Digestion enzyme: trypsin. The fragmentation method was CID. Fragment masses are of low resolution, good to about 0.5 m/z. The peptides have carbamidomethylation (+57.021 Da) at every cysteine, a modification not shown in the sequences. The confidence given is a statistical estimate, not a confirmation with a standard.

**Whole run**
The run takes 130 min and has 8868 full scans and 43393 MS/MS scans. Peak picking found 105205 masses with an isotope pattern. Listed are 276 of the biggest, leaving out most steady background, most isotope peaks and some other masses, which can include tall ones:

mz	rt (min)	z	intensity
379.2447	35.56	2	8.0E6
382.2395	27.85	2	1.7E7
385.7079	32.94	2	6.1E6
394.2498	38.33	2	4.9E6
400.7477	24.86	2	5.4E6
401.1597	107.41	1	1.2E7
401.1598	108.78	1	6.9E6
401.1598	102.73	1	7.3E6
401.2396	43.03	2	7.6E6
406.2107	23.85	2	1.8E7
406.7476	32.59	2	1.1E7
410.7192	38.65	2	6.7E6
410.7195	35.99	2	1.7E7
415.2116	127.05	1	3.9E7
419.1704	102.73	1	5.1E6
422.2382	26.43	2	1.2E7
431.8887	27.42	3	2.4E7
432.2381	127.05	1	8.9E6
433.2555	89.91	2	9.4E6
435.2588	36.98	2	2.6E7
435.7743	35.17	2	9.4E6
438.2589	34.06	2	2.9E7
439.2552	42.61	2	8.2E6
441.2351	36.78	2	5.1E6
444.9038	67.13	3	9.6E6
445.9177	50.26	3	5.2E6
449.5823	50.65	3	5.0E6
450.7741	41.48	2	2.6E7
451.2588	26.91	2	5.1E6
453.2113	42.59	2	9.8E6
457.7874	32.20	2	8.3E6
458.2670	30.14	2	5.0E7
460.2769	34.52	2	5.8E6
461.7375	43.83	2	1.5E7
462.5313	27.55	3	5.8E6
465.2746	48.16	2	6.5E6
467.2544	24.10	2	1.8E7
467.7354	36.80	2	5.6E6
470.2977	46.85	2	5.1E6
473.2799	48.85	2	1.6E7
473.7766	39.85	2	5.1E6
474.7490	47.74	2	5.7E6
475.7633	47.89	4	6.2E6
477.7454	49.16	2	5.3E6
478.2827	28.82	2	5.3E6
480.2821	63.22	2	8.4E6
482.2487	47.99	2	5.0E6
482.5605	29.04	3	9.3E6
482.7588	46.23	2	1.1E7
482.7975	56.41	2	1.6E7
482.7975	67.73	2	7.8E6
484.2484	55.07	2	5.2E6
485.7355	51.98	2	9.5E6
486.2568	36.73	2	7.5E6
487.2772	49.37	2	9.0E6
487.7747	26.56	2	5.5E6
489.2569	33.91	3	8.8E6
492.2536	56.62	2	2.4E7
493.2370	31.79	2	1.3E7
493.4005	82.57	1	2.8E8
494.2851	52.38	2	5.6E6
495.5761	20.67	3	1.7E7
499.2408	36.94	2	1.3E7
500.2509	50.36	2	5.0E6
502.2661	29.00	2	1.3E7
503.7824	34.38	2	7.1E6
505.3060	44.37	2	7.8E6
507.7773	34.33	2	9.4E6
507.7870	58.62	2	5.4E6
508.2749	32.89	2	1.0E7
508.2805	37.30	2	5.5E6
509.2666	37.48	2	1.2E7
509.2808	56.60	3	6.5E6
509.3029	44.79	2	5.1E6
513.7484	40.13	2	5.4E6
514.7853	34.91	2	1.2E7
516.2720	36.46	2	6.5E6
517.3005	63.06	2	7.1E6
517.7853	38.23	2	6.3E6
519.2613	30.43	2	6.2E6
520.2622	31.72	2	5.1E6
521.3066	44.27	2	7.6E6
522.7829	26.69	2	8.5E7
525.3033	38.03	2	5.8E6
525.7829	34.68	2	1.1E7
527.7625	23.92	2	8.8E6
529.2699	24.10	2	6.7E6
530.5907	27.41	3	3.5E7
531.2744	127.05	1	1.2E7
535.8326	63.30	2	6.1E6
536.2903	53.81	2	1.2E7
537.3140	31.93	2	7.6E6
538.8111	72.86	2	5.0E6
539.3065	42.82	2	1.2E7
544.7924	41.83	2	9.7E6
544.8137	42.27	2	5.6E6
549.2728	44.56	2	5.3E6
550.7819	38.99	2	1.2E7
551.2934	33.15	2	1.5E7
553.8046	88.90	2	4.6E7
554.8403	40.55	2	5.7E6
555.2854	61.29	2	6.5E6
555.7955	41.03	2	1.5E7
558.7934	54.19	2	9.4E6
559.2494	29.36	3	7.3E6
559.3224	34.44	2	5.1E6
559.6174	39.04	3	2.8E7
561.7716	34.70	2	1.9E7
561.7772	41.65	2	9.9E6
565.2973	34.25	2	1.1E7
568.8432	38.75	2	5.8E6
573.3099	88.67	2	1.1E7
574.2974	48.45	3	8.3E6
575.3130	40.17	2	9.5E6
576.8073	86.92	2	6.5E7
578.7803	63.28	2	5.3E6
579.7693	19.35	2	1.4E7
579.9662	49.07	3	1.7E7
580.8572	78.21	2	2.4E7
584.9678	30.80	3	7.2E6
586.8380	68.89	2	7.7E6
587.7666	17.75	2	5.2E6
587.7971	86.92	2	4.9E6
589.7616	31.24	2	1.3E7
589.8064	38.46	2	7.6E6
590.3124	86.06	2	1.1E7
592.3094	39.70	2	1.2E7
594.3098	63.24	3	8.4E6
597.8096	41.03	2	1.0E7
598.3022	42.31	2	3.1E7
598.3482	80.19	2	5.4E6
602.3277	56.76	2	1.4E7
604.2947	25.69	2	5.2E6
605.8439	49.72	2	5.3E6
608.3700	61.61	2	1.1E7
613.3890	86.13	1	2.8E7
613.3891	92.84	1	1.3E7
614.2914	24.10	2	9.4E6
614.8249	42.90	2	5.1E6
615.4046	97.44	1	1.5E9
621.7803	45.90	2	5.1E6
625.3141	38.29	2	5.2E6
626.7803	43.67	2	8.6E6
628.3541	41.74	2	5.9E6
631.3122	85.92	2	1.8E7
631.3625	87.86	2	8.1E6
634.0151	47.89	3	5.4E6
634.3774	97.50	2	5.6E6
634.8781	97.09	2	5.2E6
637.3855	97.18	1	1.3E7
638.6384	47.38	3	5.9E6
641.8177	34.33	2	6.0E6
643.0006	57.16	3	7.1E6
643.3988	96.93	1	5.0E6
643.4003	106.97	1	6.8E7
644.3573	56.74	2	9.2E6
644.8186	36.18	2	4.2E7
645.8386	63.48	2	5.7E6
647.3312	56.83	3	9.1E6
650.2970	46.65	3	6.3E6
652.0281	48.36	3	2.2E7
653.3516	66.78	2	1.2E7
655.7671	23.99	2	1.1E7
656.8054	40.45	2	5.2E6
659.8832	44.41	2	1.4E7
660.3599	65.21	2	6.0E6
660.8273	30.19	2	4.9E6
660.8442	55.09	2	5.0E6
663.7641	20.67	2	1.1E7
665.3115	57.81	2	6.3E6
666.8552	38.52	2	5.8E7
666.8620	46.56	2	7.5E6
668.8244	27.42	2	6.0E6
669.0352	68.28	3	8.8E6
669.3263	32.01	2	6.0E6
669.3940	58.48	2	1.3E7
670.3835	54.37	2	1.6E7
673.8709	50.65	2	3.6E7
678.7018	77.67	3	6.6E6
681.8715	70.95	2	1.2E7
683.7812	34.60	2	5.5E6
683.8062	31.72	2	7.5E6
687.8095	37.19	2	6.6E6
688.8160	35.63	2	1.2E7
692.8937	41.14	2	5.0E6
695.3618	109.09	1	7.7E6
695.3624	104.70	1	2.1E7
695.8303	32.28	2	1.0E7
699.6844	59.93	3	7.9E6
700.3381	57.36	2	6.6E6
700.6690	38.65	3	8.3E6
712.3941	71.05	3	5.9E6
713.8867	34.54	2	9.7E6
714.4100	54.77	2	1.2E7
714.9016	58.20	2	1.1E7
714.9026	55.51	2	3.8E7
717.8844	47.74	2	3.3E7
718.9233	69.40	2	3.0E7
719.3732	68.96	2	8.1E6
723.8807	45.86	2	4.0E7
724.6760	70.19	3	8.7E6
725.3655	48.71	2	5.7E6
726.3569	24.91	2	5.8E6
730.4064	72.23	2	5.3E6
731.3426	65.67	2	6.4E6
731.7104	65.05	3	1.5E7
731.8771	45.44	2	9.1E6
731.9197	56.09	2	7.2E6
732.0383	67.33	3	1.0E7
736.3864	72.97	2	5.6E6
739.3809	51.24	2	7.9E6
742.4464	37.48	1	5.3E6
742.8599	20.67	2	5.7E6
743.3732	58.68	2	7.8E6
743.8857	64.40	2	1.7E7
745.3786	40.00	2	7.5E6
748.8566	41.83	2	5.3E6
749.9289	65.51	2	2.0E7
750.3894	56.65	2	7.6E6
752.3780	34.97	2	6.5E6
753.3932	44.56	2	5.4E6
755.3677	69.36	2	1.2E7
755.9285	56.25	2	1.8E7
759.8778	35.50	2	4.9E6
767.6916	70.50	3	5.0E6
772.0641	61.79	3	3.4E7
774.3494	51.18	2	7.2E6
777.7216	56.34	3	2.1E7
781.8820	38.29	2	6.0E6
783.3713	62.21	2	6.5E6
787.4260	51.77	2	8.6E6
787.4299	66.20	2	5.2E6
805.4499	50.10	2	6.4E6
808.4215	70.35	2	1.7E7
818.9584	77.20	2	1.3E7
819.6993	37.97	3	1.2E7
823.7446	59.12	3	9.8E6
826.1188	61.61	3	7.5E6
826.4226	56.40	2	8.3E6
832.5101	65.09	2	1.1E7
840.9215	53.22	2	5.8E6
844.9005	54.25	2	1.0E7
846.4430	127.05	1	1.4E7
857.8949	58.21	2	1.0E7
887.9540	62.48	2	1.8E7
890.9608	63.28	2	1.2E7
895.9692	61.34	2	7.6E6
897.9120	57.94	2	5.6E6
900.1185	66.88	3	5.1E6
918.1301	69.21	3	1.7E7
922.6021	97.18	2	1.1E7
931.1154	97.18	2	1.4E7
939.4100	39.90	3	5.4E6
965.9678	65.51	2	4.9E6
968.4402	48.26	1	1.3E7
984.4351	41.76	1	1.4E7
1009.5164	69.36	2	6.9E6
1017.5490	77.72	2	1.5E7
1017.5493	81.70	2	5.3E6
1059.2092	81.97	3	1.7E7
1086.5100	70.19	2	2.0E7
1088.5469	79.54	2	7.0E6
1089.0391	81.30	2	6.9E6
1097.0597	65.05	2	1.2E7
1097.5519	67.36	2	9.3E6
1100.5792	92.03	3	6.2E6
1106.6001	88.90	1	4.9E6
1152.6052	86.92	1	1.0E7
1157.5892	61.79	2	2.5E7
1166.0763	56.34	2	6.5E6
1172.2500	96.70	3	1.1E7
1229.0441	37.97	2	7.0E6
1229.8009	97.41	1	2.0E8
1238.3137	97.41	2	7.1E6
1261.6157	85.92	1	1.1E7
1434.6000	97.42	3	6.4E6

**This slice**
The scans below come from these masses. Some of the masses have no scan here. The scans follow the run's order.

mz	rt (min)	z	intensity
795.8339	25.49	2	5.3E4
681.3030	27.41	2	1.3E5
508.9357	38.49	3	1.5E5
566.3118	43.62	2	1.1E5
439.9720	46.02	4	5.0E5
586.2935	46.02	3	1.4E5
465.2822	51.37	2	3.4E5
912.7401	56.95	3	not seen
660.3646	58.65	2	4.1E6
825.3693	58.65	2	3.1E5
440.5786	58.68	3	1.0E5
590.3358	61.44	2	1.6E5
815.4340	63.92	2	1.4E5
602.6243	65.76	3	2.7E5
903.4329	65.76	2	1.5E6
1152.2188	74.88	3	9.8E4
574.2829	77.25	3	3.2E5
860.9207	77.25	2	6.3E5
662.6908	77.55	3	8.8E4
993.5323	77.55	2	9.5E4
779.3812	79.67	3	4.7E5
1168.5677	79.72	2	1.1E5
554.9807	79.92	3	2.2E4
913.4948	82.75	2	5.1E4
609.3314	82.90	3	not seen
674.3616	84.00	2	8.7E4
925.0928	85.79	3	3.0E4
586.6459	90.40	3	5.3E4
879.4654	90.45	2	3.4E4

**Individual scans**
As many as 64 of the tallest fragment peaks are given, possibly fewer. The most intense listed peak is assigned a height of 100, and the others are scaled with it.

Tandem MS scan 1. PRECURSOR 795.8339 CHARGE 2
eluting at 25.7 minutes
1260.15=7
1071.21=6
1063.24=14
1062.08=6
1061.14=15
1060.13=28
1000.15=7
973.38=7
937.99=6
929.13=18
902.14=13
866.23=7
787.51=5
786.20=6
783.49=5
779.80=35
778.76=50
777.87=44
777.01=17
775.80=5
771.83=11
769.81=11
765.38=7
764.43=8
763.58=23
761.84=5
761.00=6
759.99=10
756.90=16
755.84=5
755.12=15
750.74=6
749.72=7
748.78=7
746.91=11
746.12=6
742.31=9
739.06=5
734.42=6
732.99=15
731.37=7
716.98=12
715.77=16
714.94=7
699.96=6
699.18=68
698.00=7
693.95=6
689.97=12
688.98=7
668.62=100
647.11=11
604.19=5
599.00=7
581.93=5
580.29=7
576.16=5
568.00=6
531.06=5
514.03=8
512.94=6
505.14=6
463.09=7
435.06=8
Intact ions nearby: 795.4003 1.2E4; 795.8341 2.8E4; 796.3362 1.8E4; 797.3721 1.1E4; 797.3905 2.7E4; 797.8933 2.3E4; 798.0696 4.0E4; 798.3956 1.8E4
Best candidate: NTDTVSAM[Oxidation]EYDGGSK
How sure: very likely, 90%
Peak labels:
  463.09 y5
  512.94 b5-H2O
  514.03 b5-NH3
  531.06 b5
  755.12 y7
  902.14 y8
  1060.13 y10
  1061.14 y10 isotope

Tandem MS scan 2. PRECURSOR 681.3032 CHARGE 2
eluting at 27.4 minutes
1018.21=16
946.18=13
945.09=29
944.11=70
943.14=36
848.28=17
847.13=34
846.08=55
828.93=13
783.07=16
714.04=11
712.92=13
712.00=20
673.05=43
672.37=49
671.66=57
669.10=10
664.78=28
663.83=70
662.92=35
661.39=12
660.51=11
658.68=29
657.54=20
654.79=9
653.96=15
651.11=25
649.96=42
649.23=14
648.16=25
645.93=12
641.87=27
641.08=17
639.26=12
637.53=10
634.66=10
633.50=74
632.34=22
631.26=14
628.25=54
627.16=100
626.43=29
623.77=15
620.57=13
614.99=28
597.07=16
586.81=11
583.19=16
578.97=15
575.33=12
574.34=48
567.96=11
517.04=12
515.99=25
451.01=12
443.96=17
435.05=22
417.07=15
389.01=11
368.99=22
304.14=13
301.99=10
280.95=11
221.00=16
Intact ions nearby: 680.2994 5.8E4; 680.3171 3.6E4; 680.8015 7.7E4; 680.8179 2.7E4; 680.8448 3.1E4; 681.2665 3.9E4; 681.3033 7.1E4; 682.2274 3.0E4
Best candidate: DVEGDPVAQM[Oxidation]ER
How sure: near certain, 99%
Peak labels:
  451.01 y3
  515.99 b5
  517.04 b5 isotope
  574.34 y10 2+
  578.97 y4
  623.77 y11 2+
  649.96 y5
  672.37 prec-H2O 2+
  673.05 prec-NH3 2+
  712.00 b7
  783.07 b8
  846.08 y7
  847.13 y7 isotope
  1018.21 y9

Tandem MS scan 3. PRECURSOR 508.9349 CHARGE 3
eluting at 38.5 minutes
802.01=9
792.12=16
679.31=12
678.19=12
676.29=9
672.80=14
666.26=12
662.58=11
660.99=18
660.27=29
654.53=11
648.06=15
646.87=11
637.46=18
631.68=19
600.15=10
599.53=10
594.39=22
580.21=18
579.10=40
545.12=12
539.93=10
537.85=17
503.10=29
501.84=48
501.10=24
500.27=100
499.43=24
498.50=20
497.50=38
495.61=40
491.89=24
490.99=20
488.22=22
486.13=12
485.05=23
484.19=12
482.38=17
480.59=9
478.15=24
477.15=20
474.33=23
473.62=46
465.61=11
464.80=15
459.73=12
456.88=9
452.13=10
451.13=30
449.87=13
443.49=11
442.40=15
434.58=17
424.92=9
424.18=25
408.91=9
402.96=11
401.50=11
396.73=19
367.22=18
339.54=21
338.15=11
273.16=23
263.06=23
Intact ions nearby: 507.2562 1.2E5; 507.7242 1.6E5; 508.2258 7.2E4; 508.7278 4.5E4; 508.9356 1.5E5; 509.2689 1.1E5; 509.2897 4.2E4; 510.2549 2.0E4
Best candidate: EGHAPGAINVQIYR
How sure: near certain, 99%
Peak labels:
  338.15 y2
  367.22 b8 2+
  424.18 b9 2+
  451.13 y3
  452.13 y3 isotope
  473.62 b10 2+
  537.85 b11 2+
  579.10 y4
  580.21 y4 isotope
  594.39 b12 2+
  678.19 y5
  792.12 y6

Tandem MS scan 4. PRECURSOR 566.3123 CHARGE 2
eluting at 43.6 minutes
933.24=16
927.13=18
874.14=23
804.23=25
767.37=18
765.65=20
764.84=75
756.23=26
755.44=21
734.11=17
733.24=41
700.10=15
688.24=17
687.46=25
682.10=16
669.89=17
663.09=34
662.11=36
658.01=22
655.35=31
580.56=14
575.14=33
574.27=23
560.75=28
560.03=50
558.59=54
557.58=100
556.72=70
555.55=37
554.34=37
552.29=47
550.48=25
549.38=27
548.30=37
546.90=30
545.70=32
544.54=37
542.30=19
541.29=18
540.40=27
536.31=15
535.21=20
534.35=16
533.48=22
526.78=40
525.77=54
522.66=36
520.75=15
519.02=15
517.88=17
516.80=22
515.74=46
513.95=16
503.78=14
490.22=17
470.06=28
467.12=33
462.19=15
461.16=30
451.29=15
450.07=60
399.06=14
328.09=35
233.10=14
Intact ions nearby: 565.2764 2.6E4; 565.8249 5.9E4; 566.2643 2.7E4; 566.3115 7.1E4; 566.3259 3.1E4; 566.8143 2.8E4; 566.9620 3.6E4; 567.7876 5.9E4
Best candidate: TPEAAVIFQR
How sure: near certain, 98%
Peak labels:
  328.09 b3
  399.06 b4
  450.07 y3
  467.12 y8 2+
  470.06 b5
  515.74 y9 2+
  557.58 prec-H2O 2+
  662.11 y5
  682.10 b7
  733.24 y6
  734.11 y6 isotope
  804.23 y7
  933.24 y8

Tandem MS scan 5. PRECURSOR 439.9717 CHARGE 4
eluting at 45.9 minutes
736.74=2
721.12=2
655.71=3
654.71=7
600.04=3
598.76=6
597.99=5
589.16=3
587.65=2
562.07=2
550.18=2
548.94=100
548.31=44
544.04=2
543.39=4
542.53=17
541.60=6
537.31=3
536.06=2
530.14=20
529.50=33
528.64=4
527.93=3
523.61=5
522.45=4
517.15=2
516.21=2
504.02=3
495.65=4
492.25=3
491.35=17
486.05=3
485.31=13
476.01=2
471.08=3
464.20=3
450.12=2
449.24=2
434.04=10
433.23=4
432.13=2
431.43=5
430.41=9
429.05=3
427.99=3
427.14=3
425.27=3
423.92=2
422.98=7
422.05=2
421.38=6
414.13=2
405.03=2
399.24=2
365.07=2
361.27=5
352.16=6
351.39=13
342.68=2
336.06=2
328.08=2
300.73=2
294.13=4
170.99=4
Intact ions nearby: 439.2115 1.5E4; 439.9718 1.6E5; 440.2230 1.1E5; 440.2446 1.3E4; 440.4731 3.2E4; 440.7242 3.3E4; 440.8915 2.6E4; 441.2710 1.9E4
Best candidate: LGDYLIHQDDHVFGK
How sure: very likely, 95%
Peak labels:
  170.99 b2
  351.39 y3
  485.31 y12-H2O 3+
  491.35 y12 3+
  529.50 y13 3+
  548.94 y14 3+

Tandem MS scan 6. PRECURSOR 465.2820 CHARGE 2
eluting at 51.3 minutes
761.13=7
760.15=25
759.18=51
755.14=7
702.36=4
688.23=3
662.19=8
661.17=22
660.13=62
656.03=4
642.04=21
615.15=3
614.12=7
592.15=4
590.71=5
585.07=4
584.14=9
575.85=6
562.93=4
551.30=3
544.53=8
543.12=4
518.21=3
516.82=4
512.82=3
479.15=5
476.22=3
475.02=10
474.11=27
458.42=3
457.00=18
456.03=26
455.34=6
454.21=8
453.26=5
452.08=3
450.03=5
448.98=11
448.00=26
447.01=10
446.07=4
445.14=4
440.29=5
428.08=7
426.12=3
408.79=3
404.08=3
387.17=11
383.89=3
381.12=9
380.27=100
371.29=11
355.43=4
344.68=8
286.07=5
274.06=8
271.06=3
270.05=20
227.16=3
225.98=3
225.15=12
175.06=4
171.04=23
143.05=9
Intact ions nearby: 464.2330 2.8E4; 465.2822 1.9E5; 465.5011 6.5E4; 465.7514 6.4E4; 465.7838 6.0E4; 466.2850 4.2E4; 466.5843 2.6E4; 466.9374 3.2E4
Best candidate: AVVWSIVR
How sure: near certain, 99%
Peak labels:
  143.05 a2
  171.04 b2
  175.06 y1
  270.05 b3
  274.06 y2
  371.29 y6-H2O 2+
  380.27 y6 2+
  387.17 y3
  474.11 y4
  475.02 y4 isotope
  543.12 b5
  660.13 y5
  661.17 y5 isotope
  755.14 b7
  759.18 y6
  760.15 y6 isotope

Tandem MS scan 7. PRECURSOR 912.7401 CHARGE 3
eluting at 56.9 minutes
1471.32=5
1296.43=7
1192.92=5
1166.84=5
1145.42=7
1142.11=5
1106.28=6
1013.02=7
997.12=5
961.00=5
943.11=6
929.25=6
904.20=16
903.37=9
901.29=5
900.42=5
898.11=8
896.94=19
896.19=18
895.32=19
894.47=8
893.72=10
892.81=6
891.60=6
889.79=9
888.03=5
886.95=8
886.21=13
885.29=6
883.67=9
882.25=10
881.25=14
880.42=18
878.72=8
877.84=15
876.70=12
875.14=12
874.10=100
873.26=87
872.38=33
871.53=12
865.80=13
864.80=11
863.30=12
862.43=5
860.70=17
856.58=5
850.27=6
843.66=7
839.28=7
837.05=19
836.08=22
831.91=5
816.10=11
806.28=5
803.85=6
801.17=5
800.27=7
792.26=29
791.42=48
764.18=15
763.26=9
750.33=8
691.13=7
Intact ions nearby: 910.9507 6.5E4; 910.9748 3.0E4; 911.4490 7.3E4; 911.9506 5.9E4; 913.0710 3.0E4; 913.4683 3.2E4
Best candidate: no confident match

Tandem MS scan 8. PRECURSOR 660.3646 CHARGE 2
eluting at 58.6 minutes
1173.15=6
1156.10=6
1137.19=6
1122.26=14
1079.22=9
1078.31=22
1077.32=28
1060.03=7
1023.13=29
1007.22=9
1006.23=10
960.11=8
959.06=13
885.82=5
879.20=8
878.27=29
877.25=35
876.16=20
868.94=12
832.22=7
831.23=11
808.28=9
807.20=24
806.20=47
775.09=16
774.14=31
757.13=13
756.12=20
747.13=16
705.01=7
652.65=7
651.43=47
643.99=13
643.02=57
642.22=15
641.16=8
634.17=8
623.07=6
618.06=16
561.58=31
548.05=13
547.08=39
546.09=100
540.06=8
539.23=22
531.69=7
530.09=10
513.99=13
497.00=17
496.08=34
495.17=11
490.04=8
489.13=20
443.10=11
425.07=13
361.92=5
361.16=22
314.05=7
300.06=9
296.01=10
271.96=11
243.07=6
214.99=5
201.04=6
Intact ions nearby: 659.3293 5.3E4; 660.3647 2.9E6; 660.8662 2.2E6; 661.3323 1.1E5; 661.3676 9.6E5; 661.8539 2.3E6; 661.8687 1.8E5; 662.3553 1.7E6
Best candidate: EIAEAFLGQTIK
How sure: near certain, 99%
Peak labels:
  214.99 a2
  296.01 b3-H2O
  314.05 b3
  361.16 y3
  425.07 b4-H2O
  443.10 b4
  489.13 y4
  490.04 y4 isotope
  496.08 b5-H2O
  513.99 b5
  539.23 y10 2+
  546.09 y5
  547.08 y5 isotope
  641.16 y6-H2O
  643.02 b6-H2O
  643.99 b6-H2O isotope
  651.43 prec-H2O 2+
  756.12 b7-H2O
  774.14 b7
  775.09 b7 isotope
  806.20 y7
  807.20 y7 isotope
  831.23 b8
  832.22 b8 isotope
  877.25 y8
  1006.23 y9
  1077.32 y10
  1078.31 y10 isotope

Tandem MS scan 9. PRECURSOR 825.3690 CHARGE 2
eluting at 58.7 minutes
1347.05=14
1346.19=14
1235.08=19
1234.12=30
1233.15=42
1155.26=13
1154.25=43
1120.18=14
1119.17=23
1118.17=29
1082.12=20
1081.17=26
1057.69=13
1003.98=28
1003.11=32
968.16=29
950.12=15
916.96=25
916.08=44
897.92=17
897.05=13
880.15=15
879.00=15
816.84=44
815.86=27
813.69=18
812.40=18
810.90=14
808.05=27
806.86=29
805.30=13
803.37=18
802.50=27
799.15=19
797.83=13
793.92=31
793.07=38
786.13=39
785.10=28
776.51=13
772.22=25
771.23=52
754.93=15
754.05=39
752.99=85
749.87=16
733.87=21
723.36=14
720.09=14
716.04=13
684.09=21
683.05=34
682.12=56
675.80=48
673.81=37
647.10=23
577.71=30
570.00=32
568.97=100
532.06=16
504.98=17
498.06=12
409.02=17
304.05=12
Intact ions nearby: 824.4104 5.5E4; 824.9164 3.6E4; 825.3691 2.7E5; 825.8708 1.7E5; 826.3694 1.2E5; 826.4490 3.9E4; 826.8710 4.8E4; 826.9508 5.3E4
Best candidate: FGVLDDSYALCM[Oxidation]SR
How sure: near certain, 99%
Peak labels:
  409.02 y3
  532.06 b5
  568.97 y4
  570.00 y4 isotope
  647.10 b6
  673.81 y11 2+
  682.12 y5
  716.04 b7-H2O
  752.99 y6
  754.05 y6 isotope
  897.05 b8
  916.08 y7
  916.96 y7 isotope
  950.12 b9-H2O
  968.16 b9
  1003.11 y8
  1081.17 b10
  1082.12 b10 isotope
  1118.17 y9
  1119.17 y9 isotope
  1233.15 y10
  1234.12 y10 isotope
  1346.19 y11
  1347.05 y11 isotope

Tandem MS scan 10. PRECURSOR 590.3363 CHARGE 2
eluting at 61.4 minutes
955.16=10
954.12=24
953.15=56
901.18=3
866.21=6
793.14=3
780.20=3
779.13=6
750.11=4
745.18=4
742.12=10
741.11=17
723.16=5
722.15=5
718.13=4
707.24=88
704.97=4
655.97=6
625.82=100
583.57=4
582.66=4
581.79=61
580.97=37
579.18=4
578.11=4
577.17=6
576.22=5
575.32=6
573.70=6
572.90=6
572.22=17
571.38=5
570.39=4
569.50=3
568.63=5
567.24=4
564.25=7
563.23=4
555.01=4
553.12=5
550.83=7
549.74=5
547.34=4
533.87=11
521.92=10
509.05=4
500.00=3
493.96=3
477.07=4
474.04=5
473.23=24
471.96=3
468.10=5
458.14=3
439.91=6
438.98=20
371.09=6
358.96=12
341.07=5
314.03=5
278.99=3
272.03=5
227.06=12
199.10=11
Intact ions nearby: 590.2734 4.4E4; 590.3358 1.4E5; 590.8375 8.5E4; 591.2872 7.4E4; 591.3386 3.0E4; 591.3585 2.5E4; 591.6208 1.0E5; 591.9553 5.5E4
Best candidate: LLSSGFLDSIK
How sure: near certain, 98%
Peak labels:
  199.10 a2
  227.06 b2
  314.03 b3
  458.14 b5
  533.87 y10 2+
  580.97 prec-H2O 2+
  718.13 b7
  722.15 y6
  779.13 y7
  780.20 y7 isotope
  866.21 y8
  953.15 y9
  954.12 y9 isotope

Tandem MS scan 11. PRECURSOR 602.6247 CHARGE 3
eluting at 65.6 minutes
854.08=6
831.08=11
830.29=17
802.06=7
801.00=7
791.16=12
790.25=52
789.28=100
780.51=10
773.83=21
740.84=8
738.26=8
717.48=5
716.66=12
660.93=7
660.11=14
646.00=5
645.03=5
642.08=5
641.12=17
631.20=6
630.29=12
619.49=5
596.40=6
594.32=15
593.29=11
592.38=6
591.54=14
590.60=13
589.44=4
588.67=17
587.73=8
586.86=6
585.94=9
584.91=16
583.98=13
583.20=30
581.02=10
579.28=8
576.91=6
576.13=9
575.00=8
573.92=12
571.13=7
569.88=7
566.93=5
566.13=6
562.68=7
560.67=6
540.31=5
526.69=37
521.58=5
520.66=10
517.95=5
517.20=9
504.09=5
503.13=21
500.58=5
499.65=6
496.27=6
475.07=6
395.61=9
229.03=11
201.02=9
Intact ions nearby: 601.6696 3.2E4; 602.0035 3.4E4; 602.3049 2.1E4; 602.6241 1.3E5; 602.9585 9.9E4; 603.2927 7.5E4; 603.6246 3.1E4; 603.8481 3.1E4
Best candidate: DLPPFACSQCLDAAIK
How sure: near certain, 99%
Peak labels:
  201.02 a2
  229.03 b2
  395.61 y7 2+
  503.13 y9 2+
  517.20 y5
  583.20 y10 2+
  588.67 b10 2+
  630.29 y6
  631.20 y6 isotope
  641.12 b6
  642.08 b6 isotope
  738.26 b13 2+
  740.84 y13 2+
  773.83 b14 2+
  789.28 y14 2+
  830.29 b15 2+

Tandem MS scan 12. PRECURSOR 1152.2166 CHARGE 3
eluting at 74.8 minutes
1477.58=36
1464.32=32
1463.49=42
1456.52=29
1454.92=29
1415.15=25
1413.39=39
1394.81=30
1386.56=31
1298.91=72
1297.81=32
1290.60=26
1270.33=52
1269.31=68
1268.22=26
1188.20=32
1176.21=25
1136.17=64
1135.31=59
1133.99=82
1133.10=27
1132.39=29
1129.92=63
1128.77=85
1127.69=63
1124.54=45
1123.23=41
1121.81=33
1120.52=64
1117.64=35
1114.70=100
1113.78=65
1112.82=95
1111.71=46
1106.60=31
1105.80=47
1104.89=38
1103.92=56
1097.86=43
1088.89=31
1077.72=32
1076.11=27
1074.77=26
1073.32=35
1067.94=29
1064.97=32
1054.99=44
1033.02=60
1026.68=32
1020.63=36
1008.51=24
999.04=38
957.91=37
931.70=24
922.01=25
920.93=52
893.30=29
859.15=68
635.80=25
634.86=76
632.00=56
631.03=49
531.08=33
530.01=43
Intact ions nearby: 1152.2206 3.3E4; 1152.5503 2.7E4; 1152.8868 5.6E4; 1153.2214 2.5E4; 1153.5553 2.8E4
Best candidate: LM[Oxidation]NEPIEGDEGDILGQLGAAM[Oxidation]PQAIEVTPEER
How sure: toss-up, 60%
Peak labels:
  530.01 y4
  920.93 b17 2+
  1020.63 b20 2+
  1127.69 y21 2+
  1298.91 b25 2+
  1463.49 b28 2+

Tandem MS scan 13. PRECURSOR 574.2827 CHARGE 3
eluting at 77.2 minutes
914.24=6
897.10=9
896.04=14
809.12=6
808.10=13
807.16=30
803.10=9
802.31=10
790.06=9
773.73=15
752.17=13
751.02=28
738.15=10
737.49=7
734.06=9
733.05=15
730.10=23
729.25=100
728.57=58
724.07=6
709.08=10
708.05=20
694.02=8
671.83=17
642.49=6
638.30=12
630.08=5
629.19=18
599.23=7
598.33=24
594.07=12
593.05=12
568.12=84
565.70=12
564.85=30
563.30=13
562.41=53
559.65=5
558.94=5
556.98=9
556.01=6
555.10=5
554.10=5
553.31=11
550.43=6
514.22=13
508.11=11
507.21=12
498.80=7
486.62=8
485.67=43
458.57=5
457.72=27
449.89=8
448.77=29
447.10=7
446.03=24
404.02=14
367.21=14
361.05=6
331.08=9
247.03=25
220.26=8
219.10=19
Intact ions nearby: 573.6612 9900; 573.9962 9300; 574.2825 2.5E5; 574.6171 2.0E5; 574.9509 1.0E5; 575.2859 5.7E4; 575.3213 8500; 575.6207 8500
Best candidate: VFNFAEVYGTFDGVR
How sure: near certain, 99%
Peak labels:
  247.03 b2
  331.08 y3
  361.05 b3
  404.02 b7 2+
  446.03 y4
  447.10 y4 isotope
  457.72 y8 2+
  485.67 b8 2+
  507.21 y9 2+
  514.22 b9 2+
  564.85 b10 2+
  568.12 prec-H2O 3+
  593.05 y5
  638.30 b11 2+
  694.02 y6
  708.05 b6
  709.08 b6 isotope
  724.07 b13 2+
  738.15 y13 2+
  751.02 y7
  752.17 y7 isotope
  773.73 b14 2+
  807.16 b7
  808.10 b7 isotope
  914.24 y8

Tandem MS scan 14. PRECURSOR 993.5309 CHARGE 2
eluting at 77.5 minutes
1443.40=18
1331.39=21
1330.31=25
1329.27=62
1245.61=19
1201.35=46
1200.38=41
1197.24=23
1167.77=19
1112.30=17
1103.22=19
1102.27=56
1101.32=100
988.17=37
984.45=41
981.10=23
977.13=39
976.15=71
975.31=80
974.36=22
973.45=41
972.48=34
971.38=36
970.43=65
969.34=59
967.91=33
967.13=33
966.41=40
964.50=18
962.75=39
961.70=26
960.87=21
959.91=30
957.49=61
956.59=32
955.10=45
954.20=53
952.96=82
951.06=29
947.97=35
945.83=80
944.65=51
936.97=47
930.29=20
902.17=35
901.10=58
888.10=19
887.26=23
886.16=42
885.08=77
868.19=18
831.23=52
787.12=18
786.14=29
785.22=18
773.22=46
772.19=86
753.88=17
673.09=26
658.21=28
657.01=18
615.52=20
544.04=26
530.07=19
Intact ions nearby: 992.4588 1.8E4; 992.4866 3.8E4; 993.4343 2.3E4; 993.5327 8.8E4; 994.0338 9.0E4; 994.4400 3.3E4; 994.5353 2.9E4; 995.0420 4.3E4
Best candidate: LPFGEIEVLSENQELIR
How sure: near certain, 99%
Peak labels:
  530.07 y4
  544.04 b5
  657.01 b6
  658.21 y5
  772.19 y6
  773.22 y6 isotope
  786.14 b7
  787.12 b7 isotope
  885.08 b8
  886.16 b8 isotope
  901.10 y7
  902.17 y7 isotope
  936.97 y16 2+
  984.45 prec-H2O 2+
  988.17 y8
  1101.32 y9
  1102.27 y9 isotope
  1200.38 y10
  1329.27 y11
  1330.31 y11 isotope

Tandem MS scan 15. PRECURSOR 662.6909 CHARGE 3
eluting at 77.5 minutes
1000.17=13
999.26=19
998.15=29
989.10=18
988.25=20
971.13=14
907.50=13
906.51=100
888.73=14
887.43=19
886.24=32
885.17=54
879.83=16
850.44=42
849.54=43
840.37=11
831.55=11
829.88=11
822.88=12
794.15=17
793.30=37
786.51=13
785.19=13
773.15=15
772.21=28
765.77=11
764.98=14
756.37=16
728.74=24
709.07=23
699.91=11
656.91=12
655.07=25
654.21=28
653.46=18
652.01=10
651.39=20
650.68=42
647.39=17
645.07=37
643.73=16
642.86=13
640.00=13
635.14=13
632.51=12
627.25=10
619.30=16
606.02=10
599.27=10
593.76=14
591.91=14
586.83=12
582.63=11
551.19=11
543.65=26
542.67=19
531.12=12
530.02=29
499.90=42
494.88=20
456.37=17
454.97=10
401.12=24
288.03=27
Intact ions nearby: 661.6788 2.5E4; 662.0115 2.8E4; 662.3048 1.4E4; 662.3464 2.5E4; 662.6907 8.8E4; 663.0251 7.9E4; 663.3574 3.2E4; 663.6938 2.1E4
Same neutral mass as scan 14, at another charge and at about the same time. Shared peaks include that scan's b8, y4, y6 and y8.
Best candidate: LPFGEIEVLSENQELIR
How sure: near certain, 99%
Peak labels:
  288.03 y2
  401.12 y3
  499.90 b9 2+
  530.02 y4
  531.12 y4 isotope
  551.19 y9 2+
  728.74 b13 2+
  772.21 y6
  773.15 y6 isotope
  786.51 y13 2+
  793.30 b14 2+
  849.54 b15 2+
  885.17 b8
  886.24 b8 isotope
  906.51 b16 2+
  988.25 y8

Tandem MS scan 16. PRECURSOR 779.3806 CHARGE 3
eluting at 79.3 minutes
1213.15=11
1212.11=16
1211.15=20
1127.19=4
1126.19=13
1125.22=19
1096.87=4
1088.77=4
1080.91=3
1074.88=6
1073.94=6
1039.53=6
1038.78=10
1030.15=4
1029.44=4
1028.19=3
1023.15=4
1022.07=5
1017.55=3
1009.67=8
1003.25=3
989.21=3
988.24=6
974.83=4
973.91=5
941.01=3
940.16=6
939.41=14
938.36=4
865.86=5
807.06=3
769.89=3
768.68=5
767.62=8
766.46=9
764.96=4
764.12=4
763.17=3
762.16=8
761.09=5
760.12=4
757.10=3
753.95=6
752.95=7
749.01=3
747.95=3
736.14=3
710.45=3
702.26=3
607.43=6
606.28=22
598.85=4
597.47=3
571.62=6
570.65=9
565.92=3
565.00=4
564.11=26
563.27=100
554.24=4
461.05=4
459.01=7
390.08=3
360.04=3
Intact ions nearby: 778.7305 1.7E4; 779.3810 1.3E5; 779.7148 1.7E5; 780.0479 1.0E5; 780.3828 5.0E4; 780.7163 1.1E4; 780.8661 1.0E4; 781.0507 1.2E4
Best candidate: [Acetyl]-M[Oxidation]LGVFNSSM[Oxidation]VAPPEELVAAGSR
How sure: near certain, 99%
Peak labels:
  360.04 b3
  390.08 y4
  459.01 b4
  461.05 y5
  563.27 y11 2+
  570.65 b10 2+
  606.28 b11 2+
  807.06 b7
  865.86 y17 2+
  939.41 y18 2+
  1028.19 y10
  1073.94 y21 2+
  1125.22 y11
  1126.19 y11 isotope
  1211.15 b11
  1212.11 b11 isotope

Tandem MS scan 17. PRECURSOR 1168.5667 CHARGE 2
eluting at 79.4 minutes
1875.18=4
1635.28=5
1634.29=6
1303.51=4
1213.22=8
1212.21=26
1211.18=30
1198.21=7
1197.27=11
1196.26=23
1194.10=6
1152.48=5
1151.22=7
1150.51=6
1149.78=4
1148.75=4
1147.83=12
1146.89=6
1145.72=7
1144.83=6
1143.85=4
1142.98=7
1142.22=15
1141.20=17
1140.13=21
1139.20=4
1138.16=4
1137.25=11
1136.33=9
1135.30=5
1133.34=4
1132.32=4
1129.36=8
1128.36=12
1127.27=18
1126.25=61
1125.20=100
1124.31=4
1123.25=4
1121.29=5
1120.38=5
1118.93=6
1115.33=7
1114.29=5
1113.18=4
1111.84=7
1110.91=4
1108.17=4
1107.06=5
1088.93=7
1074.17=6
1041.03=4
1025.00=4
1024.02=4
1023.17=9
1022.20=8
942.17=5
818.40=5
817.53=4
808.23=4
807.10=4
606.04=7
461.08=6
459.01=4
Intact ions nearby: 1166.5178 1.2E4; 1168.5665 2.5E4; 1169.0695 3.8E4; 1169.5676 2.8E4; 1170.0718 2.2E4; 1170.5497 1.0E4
The same neutral mass as scan 16, in a different charge state and at about the same time. The peaks in common include that scan's b4, b7, b11, y5 and y11.
Best candidate: [Acetyl]-M[Oxidation]LGVFNSSM[Oxidation]VAPPEELVAAGSR
How sure: very likely, 90%
Peak labels:
  459.01 b4
  461.08 y5
  606.04 b5
  807.10 b7
  1023.17 b9-H2O
  1041.03 b9
  1123.25 b10-NH3
  1124.31 b10-NH3 isotope
  1125.20 y11
  1126.25 y11 isotope
  1140.13 b10
  1141.20 b10 isotope
  1194.10 b11-NH3
  1196.26 y12
  1197.27 y12 isotope
  1211.18 b11
  1212.21 b11 isotope

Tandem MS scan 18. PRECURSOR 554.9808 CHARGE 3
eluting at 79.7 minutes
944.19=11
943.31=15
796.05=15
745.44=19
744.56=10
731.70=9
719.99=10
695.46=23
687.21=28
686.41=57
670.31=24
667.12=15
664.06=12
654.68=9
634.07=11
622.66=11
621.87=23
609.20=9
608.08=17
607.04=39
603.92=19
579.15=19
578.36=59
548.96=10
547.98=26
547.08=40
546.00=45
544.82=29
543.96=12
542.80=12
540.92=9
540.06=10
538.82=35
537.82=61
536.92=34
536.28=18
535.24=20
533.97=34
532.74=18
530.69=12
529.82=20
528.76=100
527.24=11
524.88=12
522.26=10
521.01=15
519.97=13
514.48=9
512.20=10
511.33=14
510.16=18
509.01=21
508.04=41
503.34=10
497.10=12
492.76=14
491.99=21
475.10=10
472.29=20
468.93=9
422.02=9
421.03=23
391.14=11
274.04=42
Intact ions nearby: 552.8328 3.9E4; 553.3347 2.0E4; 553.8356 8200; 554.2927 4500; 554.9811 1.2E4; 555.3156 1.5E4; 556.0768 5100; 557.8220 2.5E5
Best candidate: LQQILAEFLVSM[Oxidation]VR
How sure: near certain, 99%
Peak labels:
  274.04 y2
  421.03 y3
  422.02 y3 isotope
  472.29 b8 2+
  508.04 y4
  528.76 b9 2+
  533.97 y9 2+
  578.36 b10 2+
  607.04 y5
  608.08 y5 isotope
  621.87 b11 2+
  667.12 b6
  686.41 b12-H2O 2+
  695.46 b12 2+
  943.31 b8
  944.19 b8 isotope

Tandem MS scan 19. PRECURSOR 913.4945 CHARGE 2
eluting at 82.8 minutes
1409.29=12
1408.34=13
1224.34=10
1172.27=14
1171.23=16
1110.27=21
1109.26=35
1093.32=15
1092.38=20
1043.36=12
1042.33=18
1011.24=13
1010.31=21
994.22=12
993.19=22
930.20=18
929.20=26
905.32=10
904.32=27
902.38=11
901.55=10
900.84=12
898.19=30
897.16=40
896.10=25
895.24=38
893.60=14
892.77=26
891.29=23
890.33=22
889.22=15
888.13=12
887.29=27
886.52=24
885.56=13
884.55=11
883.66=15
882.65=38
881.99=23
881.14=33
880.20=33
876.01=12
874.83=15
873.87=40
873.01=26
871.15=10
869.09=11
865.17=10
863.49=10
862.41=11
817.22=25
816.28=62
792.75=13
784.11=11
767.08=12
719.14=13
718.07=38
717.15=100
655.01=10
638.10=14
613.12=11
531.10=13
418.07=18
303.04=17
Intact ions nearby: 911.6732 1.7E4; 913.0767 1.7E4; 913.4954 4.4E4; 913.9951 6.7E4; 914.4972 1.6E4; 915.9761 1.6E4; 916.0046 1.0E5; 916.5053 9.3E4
Best candidate: QIWNLELLVDAIDQR
How sure: near certain, 99%
Peak labels:
  303.04 y2
  418.07 y3
  531.10 y4
  638.10 b5-NH3
  655.01 b5
  717.15 y6
  718.07 y6 isotope
  767.08 b6-NH3
  784.11 b6
  792.75 y13 2+
  816.28 y7
  817.22 y7 isotope
  880.20 b7-NH3
  897.16 b7
  904.32 prec-H2O 2+
  929.20 y8
  930.20 y8 isotope
  1010.31 b8
  1011.24 b8 isotope
  1042.33 y9
  1043.36 y9 isotope
  1092.38 b9-NH3
  1093.32 b9-NH3 isotope
  1109.26 b9
  1110.27 b9 isotope
  1171.23 y10
  1172.27 y10 isotope
  1224.34 b10

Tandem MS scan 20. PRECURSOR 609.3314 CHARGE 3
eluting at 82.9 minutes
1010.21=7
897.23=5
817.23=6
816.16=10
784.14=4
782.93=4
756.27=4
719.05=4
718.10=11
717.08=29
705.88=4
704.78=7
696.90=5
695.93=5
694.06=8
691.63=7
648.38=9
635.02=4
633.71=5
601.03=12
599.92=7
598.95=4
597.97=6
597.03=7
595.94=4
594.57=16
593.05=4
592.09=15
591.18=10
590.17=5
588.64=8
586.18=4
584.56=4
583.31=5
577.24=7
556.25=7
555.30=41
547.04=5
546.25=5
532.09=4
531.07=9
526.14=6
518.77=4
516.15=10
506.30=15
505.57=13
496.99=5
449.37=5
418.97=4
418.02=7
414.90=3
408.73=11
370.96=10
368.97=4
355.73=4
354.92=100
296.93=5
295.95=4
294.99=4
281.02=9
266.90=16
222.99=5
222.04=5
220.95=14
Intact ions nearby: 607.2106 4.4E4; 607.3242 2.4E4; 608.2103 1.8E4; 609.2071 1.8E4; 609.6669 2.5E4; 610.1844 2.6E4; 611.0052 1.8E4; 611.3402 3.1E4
The same neutral mass as scan 19, in a different charge state and at about the same time. Recurring here: that scan's b6, b7, y3, y4, y6 and y7.
Best candidate: QIWNLELLVDAIDQR
How sure: very likely, 90%
Peak labels:
  408.73 y7 2+
  418.02 y3
  505.57 b8 2+
  531.07 y4
  532.09 y4 isotope
  555.30 b9 2+
  586.18 y10 2+
  648.38 b11 2+
  717.08 y6
  718.10 y6 isotope
  784.14 b6
  816.16 y7
  817.23 y7 isotope
  897.23 b7

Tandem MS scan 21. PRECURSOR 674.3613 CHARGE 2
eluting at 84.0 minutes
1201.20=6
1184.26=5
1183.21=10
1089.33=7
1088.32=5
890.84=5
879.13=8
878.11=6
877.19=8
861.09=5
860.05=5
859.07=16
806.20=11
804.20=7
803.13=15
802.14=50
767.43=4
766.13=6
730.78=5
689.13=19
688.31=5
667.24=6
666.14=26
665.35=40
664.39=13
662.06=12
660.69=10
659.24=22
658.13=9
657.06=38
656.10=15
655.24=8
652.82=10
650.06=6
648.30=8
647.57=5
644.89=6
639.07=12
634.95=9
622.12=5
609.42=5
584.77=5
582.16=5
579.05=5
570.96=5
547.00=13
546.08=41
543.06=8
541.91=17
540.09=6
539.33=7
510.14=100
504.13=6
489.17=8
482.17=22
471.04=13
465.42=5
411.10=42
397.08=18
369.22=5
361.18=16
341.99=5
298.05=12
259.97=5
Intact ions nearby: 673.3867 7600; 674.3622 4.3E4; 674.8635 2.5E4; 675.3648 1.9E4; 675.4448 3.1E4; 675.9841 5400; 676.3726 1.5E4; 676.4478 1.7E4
Relative to scan 8, the neutral mass is about 27.99 Da heavier. The peaks in common include scan 8's y3, y4, y5, y7 and y8. Shifted by that mass: scan 8's b3 to 341.99, b4 to 471.04, b5 to 541.91, b7 to 802.14, b8 to 859.07.
Best candidate: [Formyl]-EIAEAFLGQTIK
How sure: very likely, 90%
Peak labels:
  259.97 y2
  341.99 b3
  361.18 y3
  471.04 b4
  489.17 y4
  541.91 b5
  543.06 b5 isotope
  546.08 y5
  547.00 y5 isotope
  659.24 y6
  665.35 prec-H2O 2+
  689.13 b6
  802.14 b7
  803.13 b7 isotope
  806.20 y7
  859.07 b8
  860.05 b8 isotope
  877.19 y8
  1088.32 b10
  1201.20 b11

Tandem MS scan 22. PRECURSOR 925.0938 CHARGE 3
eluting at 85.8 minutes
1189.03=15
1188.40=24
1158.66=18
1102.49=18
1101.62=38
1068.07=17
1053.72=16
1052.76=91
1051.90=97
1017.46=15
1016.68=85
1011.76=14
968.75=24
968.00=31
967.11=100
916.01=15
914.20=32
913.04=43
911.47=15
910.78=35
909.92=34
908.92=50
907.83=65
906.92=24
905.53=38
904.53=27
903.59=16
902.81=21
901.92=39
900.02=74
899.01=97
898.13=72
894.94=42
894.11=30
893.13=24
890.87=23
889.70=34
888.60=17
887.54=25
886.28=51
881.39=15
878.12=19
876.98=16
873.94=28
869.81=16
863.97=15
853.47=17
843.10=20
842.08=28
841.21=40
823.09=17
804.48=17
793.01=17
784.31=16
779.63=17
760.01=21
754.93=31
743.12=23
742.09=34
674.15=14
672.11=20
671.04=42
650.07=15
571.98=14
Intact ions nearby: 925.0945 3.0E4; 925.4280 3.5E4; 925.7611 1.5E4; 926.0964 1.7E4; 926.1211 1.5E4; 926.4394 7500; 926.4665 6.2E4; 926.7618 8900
Best candidate: none found

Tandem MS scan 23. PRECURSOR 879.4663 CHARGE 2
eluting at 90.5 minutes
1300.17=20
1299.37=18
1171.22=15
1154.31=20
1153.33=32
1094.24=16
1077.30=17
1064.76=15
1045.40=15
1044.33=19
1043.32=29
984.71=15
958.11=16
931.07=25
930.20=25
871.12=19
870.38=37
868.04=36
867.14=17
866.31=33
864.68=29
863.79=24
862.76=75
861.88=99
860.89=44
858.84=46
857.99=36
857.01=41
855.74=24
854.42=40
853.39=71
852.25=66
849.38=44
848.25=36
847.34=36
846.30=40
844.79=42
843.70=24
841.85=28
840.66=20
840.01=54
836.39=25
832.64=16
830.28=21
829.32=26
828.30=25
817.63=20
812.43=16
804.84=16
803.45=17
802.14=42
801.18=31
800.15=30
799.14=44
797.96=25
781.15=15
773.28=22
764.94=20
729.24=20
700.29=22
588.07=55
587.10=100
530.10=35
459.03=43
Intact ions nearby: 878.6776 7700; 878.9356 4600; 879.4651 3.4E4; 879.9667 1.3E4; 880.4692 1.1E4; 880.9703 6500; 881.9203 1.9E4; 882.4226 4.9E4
Best candidate: VDVQCILETLGAGLGGR
How sure: near certain, 99%
Peak labels:
  459.03 y5
  530.10 y6
  587.10 y7
  700.29 y8
  801.18 y9
  828.30 b7
  870.38 prec-H2O 2+
  930.20 y10
  1043.32 y11
  1044.33 y11 isotope
  1299.37 b12

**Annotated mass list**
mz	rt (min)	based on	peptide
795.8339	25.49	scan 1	NTDTVSAM[Oxidation]EYDGGSK
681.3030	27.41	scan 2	DVEGDPVAQM[Oxidation]ER
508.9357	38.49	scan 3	EGHAPGAINVQIYR
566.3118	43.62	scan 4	TPEAAVIFQR
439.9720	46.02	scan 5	LGDYLIHQDDHVFGK
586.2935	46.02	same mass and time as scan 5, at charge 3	LGDYLIHQDDHVFGK
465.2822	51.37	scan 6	AVVWSIVR
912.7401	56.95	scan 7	unknown
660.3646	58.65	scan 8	EIAEAFLGQTIK
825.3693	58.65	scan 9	FGVLDDSYALCM[Oxidation]SR
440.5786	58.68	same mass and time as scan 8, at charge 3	EIAEAFLGQTIK
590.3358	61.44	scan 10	LLSSGFLDSIK
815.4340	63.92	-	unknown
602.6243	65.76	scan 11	DLPPFACSQCLDAAIK
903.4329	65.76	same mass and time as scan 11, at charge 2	DLPPFACSQCLDAAIK
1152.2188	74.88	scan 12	LM[Oxidation]NEPIEGDEGDILGQLGAAM[Oxidation]PQAIEVTPEER (uncertain)
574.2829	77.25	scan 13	VFNFAEVYGTFDGVR
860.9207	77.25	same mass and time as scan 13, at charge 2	VFNFAEVYGTFDGVR
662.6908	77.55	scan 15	LPFGEIEVLSENQELIR
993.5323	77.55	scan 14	LPFGEIEVLSENQELIR
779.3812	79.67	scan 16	[Acetyl]-M[Oxidation]LGVFNSSM[Oxidation]VAPPEELVAAGSR
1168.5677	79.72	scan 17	[Acetyl]-M[Oxidation]LGVFNSSM[Oxidation]VAPPEELVAAGSR
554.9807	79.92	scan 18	LQQILAEFLVSM[Oxidation]VR
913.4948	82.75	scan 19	QIWNLELLVDAIDQR
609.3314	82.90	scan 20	QIWNLELLVDAIDQR
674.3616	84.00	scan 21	[Formyl]-EIAEAFLGQTIK
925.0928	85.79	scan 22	unknown
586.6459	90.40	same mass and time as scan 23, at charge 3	VDVQCILETLGAGLGGR
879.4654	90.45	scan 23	VDVQCILETLGAGLGGR